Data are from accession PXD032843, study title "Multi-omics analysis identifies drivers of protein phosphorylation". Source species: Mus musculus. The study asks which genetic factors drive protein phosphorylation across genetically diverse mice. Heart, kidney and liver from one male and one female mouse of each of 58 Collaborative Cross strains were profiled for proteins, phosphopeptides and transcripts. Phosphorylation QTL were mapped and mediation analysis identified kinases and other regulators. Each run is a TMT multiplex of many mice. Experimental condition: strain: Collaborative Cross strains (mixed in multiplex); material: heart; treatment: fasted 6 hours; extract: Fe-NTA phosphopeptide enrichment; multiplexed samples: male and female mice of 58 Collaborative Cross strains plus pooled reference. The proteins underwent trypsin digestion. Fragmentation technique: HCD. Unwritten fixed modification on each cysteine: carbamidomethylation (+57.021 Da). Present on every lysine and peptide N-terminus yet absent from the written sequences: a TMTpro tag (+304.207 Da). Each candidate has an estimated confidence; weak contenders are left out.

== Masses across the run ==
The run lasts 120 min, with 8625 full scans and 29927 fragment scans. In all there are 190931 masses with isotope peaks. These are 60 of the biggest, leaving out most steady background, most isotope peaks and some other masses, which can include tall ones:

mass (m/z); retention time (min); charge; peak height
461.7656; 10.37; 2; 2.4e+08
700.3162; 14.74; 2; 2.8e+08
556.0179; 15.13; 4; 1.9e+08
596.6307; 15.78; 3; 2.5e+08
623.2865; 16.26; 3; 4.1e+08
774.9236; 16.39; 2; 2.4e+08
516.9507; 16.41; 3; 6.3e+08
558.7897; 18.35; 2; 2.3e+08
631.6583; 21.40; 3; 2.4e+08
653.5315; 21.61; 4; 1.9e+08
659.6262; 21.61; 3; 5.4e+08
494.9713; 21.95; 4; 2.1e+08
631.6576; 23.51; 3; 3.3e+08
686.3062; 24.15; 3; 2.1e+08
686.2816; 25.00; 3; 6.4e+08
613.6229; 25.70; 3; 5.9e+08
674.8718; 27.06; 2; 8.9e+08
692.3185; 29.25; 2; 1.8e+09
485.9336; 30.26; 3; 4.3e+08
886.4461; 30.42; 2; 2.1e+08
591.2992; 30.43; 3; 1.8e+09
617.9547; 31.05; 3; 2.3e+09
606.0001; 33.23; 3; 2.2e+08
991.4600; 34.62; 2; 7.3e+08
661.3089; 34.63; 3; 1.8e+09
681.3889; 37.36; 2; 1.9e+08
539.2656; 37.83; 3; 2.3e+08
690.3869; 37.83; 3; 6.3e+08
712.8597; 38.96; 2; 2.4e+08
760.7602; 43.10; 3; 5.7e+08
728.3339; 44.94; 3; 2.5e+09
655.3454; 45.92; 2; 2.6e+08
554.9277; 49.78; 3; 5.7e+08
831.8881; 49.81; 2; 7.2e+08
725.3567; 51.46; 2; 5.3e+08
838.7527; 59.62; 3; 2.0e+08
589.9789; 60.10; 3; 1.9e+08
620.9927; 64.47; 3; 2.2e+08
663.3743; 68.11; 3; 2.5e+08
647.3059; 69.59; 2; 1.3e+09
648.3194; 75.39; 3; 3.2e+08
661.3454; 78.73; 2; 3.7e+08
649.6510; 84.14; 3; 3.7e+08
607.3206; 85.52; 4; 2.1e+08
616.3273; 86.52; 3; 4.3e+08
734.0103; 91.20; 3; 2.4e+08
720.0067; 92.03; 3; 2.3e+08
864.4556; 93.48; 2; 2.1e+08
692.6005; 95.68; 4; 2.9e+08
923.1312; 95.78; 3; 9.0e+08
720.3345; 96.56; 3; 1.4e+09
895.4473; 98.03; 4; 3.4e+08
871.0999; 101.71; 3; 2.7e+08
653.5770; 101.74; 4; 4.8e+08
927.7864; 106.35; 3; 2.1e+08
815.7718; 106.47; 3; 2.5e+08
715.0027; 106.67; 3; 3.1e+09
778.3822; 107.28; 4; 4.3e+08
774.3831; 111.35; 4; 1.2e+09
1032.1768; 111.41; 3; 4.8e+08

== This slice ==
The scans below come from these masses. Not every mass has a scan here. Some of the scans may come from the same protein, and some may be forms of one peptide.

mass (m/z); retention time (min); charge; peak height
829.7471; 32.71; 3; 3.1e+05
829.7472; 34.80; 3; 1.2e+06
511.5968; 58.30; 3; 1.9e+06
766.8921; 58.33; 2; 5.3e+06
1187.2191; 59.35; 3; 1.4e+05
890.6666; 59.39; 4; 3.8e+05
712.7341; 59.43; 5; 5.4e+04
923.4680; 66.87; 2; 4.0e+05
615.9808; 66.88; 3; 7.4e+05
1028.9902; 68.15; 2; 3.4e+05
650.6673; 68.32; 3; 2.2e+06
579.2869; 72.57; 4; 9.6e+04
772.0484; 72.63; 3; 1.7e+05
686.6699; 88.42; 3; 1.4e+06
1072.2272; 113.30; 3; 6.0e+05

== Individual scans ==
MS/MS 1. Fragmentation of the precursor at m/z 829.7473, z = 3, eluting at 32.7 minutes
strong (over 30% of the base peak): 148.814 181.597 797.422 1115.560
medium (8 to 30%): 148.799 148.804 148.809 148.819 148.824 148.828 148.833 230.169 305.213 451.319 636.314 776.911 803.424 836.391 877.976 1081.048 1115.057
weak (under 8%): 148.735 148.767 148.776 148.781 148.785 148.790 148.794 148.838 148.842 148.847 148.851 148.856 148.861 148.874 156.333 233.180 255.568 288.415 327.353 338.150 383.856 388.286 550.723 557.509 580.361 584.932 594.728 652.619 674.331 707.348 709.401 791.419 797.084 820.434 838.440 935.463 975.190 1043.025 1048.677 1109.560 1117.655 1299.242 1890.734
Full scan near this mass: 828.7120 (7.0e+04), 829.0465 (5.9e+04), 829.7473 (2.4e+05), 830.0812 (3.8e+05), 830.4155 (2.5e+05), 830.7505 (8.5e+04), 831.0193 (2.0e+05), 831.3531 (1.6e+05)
Assignment: SEDAEVS[Phospho]KDEEEK [0.90]
From: High mobility group nucleosome-binding domain-containing protein 5 (Hmgn5, Q9JL35)
Peak identities:
tag ion 305.21
y1 451.32
y2 580.36
b3 636.31
b4 707.35
y3 709.40
p-H3PO4+++ 797.08
y4-H2O 820.43
b5 836.39
y4 838.44
b6 935.46

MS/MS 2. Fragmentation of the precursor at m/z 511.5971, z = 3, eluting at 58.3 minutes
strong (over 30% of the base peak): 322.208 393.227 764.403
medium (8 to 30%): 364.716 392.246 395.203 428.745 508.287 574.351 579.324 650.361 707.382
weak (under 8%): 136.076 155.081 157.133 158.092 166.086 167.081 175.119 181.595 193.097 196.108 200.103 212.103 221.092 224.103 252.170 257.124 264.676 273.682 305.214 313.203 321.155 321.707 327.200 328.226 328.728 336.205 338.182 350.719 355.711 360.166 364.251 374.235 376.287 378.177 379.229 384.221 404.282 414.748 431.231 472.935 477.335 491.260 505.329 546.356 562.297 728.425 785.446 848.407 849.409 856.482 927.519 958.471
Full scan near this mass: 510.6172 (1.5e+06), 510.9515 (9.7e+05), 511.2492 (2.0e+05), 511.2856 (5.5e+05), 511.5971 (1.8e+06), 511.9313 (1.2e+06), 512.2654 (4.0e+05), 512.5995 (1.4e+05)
Assignment: SLS[Phospho]PGGAALGYR [0.99]
From: RNA-binding protein 15 (Rbm15, Q0VBL3)
Peak identities:
immonium Y 136.08
internal-PG 155.08
y1-NH3 158.09
y1 175.12
internal-GY-CO 193.10
internal-GAA 200.10
internal-PGG 212.10
internal-GY 221.09
internal-GGAA 257.12
tag ion 305.21
y2-NH3 321.16
y2 338.18
a1 364.25
y3-NH3 378.18
b1 392.25
y3 395.20
y9++ 431.23
a2 477.34
y4-NH3 491.26
b2 505.33
y4 508.29
y5-NH3 562.30
b3-H3PO4 574.35
y5 579.32
y6 650.36
y7 707.38
b5-H3PO4 728.43
y8 764.40
b6-H3PO4 785.45
b7-H3PO4 856.48
b8-H3PO4 927.52

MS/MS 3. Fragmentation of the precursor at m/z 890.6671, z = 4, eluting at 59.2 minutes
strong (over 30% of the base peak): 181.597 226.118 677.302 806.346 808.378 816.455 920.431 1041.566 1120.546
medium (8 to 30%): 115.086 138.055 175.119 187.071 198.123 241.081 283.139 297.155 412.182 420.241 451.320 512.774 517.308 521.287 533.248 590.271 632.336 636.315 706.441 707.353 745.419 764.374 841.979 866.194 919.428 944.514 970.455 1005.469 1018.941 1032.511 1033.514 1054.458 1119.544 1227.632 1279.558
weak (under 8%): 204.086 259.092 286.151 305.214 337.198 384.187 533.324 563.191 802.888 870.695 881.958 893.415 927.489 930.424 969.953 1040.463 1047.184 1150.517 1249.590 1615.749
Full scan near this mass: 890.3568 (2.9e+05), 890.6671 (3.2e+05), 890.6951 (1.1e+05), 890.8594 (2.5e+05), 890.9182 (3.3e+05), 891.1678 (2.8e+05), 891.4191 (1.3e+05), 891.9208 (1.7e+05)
Assignment: DTDAGEGAEEPRT[Phospho]PPEAPQGEPQALDTLQR [0.99]
From: Nuclear factor NF-kappa-B p100 subunit (Nfkb2, Q9WTK5)
Peak identities:
y1 175.12
internal-DA 187.07
internal-PQ-CO 198.12
internal-PQ 226.12
internal-EE-H2O 241.08
internal-EE 259.09
internal-PQG 283.14
y2-NH3 286.15
internal-APQ 297.16
tag ion 305.21
internal-PQGE 412.18
b1 420.24
y9-NH3++ 512.77
y4 517.31
b2 521.29
y5 632.34
b3 636.32
b4 707.35
y6 745.42
b5 764.37
b13-H3PO4++ 808.38
y7 816.46
b6 893.42
y8-NH3 927.49
y8 944.51
b16-H3PO4++ 969.95
b16-H3PO4++ 13C 970.46
b17-H3PO4++ 1005.47
b16++ 1018.94
y9 1041.57
b17++ 1054.46
b9 1150.52
y11 1227.63
b10 1279.56
b13-H3PO4 1615.75

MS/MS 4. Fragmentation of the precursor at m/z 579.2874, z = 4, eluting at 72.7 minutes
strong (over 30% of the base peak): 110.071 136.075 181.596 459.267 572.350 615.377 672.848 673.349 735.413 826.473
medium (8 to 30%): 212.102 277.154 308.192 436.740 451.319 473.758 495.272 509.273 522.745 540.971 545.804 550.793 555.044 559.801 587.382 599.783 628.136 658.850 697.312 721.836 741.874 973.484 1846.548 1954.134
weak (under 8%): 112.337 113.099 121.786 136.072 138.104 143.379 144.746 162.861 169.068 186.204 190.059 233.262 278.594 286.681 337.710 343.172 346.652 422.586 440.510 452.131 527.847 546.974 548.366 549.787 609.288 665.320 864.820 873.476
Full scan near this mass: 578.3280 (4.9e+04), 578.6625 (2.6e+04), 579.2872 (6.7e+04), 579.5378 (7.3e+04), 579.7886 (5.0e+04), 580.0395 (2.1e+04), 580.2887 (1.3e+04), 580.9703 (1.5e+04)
Assignment: MGRLS[Phospho]DATPEHYLVQGR [0.90]
From: Paladin (Pald1, P70261)
Peak identities:
immonium H 110.07
immonium Y 136.08
y5++ 286.68
y3-NH3 343.17
y7++ 436.74
y4 459.27
b6-H3PO4++ 473.76
b7-H3PO4++ 509.27
b6++ 522.75
y9++ 549.79
b8-H3PO4++ 559.80
y5 572.35
b8-H2O++ 599.78
b10-H3PO4++ 672.85
b10-H3PO4++ 13C 673.35
b10++ 721.84
y6 735.41

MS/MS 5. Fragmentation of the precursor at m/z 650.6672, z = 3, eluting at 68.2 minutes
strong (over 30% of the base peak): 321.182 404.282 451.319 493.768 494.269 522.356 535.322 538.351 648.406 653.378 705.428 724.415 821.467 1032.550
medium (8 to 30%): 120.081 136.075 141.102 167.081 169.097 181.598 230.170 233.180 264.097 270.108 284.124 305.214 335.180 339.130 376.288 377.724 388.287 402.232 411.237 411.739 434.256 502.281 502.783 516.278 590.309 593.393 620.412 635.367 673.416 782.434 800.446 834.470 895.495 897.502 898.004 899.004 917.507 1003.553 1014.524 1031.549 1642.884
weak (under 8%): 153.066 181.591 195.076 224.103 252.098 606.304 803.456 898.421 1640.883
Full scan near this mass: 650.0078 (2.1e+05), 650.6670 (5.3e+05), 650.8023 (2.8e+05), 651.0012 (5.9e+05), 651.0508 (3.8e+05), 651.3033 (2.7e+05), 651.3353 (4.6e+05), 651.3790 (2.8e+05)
Assignment: VMLGET[Phospho]NPADSK [0.99]
From: Nucleoside diphosphate kinase B (Nme2, Q01768) (or a close relative)
Peak identities:
internal-PA-CO 141.10
internal-PA 169.10
internal-PAD 284.12
tag ion 305.21
a1 376.29
y5-H2O++ 402.23
b1 404.28
y5++ 411.24
y5++ 13C 411.74
y1 451.32
b2 535.32
y2 538.35
a3 620.41
y3-H2O 635.37
b3 648.41
y3 653.38
b4 705.43
y4 724.42
y5-H2O 803.46
y5 821.47
b5 834.47
b6-H3PO4 917.51
b7-H3PO4 1031.55
b7-H3PO4 13C 1032.55

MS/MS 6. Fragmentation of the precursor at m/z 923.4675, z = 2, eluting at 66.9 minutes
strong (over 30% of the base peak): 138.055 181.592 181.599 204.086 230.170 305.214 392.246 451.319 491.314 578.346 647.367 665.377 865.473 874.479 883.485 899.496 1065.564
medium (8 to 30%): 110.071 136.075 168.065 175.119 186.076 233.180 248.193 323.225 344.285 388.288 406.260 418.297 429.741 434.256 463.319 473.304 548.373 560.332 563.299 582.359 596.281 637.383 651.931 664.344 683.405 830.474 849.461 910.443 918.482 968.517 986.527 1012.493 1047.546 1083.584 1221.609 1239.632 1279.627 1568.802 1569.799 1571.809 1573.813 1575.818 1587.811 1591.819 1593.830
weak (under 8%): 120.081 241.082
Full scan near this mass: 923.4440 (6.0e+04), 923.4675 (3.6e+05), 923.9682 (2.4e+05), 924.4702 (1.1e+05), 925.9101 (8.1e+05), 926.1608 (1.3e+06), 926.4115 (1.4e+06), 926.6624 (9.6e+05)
Assignment: SVSSPSS[Phospho]FTMK [0.98]
From: Receptor-type tyrosine-protein phosphatase mu (Ptprm, P28828)
Peak identities:
immonium F 120.08
tag ion 305.21
b1 392.25
y1 451.32
a2 463.32
b2-H2O 473.30
b2 491.31
b3-H2O 560.33
b3 578.35
y2 582.36
a4 637.38
b4-H2O 647.37
b4 665.38
y3 683.41
y4 830.47
b6 849.46
p-H3PO4++ 874.48
y5-H3PO4 899.50
b7-H3PO4 918.48
y6-H3PO4 986.53
y7-H3PO4 1083.58

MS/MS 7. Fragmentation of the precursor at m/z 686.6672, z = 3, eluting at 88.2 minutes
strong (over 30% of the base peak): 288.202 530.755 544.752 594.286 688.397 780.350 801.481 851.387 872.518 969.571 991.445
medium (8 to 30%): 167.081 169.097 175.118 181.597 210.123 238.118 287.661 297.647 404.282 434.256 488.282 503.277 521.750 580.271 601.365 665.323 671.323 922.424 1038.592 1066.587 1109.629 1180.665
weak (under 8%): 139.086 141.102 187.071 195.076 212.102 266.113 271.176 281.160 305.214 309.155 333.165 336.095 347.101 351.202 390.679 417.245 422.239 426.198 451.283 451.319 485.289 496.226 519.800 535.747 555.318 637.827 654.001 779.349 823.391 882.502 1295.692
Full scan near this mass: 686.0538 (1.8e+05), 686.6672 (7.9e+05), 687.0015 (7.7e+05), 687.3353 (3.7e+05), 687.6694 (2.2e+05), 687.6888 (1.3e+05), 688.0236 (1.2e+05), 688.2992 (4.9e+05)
Assignment: ECADAAS[Phospho]PALSLAELR [0.99]
From: Mutated in colorectal cancers (Mcc, E9PWI3)
Peak identities:
internal-PA-CO 141.10
internal-PA 169.10
y1 175.12
internal-AD 187.07
y2-NH3 271.18
y2 288.20
tag ion 305.21
internal-AS[Phospho]P 336.10
internal-CAD 347.10
y3 417.25
b1 434.26
y9++ 485.29
y4 488.28
y10-H3PO4++ 519.80
y11-H3PO4++ 555.32
b2 594.29
y5 601.37
b3 665.32
y6 688.40
b4 780.35
y7 801.48
a5 823.39
b5 851.39
y8 872.52
b6 922.42
y9 969.57
b7-H3PO4 991.45
y10-H3PO4 1038.59
y11-H3PO4 1109.63
y12-H3PO4 1180.67
y13-H3PO4 1295.69

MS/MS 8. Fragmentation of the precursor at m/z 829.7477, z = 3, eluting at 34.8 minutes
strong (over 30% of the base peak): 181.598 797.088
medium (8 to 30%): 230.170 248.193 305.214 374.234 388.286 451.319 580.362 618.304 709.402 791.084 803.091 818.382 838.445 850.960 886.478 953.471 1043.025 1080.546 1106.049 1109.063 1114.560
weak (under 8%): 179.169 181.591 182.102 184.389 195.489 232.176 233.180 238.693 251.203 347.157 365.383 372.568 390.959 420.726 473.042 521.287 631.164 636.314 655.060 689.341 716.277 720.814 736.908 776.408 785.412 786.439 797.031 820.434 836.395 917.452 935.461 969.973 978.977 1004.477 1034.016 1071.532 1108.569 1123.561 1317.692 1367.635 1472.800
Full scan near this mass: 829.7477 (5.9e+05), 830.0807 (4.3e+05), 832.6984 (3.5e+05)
The same precursor as scan 1, but 2 min later. A modification may sit on another residue here, which would move the fragments between the two sites. Shared peaks include scan 1's y1, y2, y3 and y4.
Assignment: S[Phospho]EDAEVSKDEEEK [0.99]
From: High mobility group nucleosome-binding domain-containing protein 5 (Hmgn5, Q9JL35)
Peak identities:
tag ion 305.21
y1 451.32
y2 580.36
b3-H3PO4 618.30
b4-H3PO4 689.34
y3 709.40
b3 716.28
y7++ 736.91
b9-H3PO4++ 776.41
y8++ 786.44
p-H3PO4+++ 797.09
b5-H3PO4 818.38
y4-H2O 820.43
y4 838.45
y9++ 850.96
y10++ 886.48
b6-H3PO4 917.45
y5-H2O 935.46
y5 953.47
b12-H3PO4++ 969.97
b7-H3PO4 1004.48
y7 1472.80

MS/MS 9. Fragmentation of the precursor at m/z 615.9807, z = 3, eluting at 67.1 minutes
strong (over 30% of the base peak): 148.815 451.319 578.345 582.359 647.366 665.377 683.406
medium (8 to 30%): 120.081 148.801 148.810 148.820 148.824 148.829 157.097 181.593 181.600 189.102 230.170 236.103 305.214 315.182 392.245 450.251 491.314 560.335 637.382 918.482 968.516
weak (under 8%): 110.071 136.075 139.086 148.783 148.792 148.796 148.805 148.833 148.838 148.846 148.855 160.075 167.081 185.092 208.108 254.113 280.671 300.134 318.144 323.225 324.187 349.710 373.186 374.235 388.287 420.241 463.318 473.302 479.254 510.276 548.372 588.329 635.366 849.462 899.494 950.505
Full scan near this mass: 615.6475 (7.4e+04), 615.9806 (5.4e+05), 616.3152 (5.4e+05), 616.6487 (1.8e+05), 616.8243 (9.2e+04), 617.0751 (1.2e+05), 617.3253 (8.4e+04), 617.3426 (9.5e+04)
Same neutral mass as scan 6, in a different charge state and at about the same time. Recurring here: scan 6's b1, b2, b3, b4, b6, y1, y2 and y3.
Assignment: SVSSPSS[Phospho]FTMK [0.95]
From: Receptor-type tyrosine-protein phosphatase mu (Ptprm, P28828)
Peak identities:
immonium F 120.08
internal-SP-CO 157.10
internal-SP-H2O 167.08
internal-SP 185.09
tag ion 305.21
b1 392.25
y5-H3PO4++ 450.25
y1 451.32
a2 463.32
b2-H2O 473.30
b2 491.31
b3-H2O 560.34
b3 578.35
y2 582.36
a4 637.38
b4-H2O 647.37
b4 665.38
y3 683.41
b6 849.46
y5-H3PO4 899.49
b7-H3PO4 918.48

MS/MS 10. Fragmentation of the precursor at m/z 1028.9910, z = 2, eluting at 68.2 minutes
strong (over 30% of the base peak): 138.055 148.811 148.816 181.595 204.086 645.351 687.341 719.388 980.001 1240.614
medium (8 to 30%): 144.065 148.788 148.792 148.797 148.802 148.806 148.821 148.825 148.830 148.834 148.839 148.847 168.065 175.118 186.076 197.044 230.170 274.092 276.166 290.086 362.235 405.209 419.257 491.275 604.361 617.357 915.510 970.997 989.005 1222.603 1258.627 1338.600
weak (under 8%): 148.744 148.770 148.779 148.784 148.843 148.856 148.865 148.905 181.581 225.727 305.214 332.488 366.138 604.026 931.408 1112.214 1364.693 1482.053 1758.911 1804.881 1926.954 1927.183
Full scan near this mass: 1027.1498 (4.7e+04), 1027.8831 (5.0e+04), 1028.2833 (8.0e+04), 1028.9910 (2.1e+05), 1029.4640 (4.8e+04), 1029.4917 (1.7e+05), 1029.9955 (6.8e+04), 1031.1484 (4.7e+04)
Assignment: GELDPVLEDNS[Phospho]VETR [0.99]
From: Latent-transforming growth factor beta-binding protein 2 (Ltbp2, O08999)
Peak identities:
y1 175.12
y2 276.17
tag ion 305.21
b1 362.24
y3 405.21
b2 491.28
b3 604.36
y6-H3PO4 687.34
b4 719.39
b6 915.51
y8-H3PO4 931.41
p-H3PO4++ 980.00
y11-H3PO4 1240.61
y11 1338.60

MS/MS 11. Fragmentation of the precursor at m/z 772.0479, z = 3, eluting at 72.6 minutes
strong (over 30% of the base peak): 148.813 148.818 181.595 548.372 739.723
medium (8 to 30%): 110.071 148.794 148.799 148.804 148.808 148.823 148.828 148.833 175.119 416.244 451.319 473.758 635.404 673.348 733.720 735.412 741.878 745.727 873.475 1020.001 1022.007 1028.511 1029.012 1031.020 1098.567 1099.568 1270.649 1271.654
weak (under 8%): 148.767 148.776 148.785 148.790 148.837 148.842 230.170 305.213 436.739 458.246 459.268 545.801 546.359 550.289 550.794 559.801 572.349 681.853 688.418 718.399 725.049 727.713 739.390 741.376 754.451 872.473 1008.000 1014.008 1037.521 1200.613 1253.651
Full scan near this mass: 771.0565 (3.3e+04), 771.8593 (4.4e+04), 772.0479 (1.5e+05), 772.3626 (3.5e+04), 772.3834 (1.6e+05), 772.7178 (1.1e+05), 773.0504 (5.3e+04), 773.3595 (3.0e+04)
The same neutral mass as scan 4, in a different charge state and at about the same time. Shared peaks include scan 4's y4, y5, y6 and y7++.
Assignment: MGRLS[Phospho]DATPEHYLVQGR [0.99]
From: Paladin (Pald1, P70261)
Peak identities:
immonium H 110.07
y1 175.12
tag ion 305.21
b5-H3PO4++ 416.24
y7++ 436.74
y4 459.27
b6-H3PO4++ 473.76
b8-H3PO4++ 559.80
y5 572.35
y6 735.41
p-H3PO4+++ 739.39
b11-H3PO4++ 741.38
y7 872.47
y9 1098.57
y9 13C 1099.57
y11 1270.65
y11 13C 1271.65

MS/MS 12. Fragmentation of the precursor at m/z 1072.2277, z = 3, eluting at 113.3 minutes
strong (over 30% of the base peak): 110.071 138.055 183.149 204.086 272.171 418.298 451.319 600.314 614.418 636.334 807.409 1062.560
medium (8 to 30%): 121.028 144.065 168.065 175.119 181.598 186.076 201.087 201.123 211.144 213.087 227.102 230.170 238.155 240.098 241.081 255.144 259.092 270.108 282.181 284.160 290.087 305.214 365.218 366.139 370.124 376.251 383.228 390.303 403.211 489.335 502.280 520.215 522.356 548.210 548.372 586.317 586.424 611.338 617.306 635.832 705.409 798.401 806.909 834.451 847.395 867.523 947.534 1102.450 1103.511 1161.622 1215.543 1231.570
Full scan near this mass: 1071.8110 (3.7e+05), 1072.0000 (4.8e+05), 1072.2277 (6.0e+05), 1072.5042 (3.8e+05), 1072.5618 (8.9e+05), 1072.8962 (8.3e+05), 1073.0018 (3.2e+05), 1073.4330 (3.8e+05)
Assignment: IPVPSS[Phospho]PVPIATIDLVQQQTEDVMPR [0.70]; else IPVPS[Phospho]SPVPIATIDLVQQQTEDVMPR [0.30]
From: Major facilitator superfamily domain-containing protein 6 (Mfsd6, Q8CBH5)
Peak identities under the best match:
y1 175.12
y2-NH3 255.14
y2 272.17
internal-PIA 282.18
internal-VPS 284.16
tag ion 305.21
internal-PIAT 383.23
a1 390.30
y3 403.21
b1 418.30
y4 502.28
internal-PVPSS[Phospho] 548.21
a3 586.42
internal-PIATID 611.34
b3 614.42
y5 617.31
y7 847.40
b6-H3PO4 867.52
b7 1062.56
y9 1103.51
b8 1161.62
y10 1231.57

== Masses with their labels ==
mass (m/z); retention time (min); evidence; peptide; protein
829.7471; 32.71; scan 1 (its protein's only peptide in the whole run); SEDAEVS[Phospho]KDEEEK; Hmgn5 (rests on one peptide)
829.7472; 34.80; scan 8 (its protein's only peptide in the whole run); S[Phospho]EDAEVSKDEEEK; Hmgn5 (rests on one peptide)
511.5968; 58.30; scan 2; SLS[Phospho]PGGAALGYR; Rbm15
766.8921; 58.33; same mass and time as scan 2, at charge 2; SLS[Phospho]PGGAALGYR; Rbm15
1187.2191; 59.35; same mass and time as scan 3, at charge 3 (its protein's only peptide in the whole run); DTDAGEGAEEPRT[Phospho]PPEAPQGEPQALDTLQR; Nfkb2 (rests on one peptide)
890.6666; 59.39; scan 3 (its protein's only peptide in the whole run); DTDAGEGAEEPRT[Phospho]PPEAPQGEPQALDTLQR; Nfkb2 (rests on one peptide)
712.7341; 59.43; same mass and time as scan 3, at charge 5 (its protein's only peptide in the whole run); DTDAGEGAEEPRT[Phospho]PPEAPQGEPQALDTLQR; Nfkb2 (rests on one peptide)
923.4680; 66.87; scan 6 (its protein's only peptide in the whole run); SVSSPSS[Phospho]FTMK; Ptprm (rests on one peptide)
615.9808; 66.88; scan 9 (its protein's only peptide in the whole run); SVSSPSS[Phospho]FTMK; Ptprm (rests on one peptide)
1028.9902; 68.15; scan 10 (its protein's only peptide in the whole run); GELDPVLEDNS[Phospho]VETR; Ltbp2 (rests on one peptide)
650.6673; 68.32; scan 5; VMLGET[Phospho]NPADSK; Nme2 (or a close relative)
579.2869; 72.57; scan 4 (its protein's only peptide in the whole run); MGRLS[Phospho]DATPEHYLVQGR; Pald1 (rests on one peptide)
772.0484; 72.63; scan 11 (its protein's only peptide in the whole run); MGRLS[Phospho]DATPEHYLVQGR; Pald1 (rests on one peptide)
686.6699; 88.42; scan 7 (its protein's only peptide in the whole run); ECADAAS[Phospho]PALSLAELR; Mcc (rests on one peptide)
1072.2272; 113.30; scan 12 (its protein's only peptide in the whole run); IPVPSS[Phospho]PVPIATIDLVQQQTEDVMPR (site uncertain); Mfsd6 (rests on one peptide)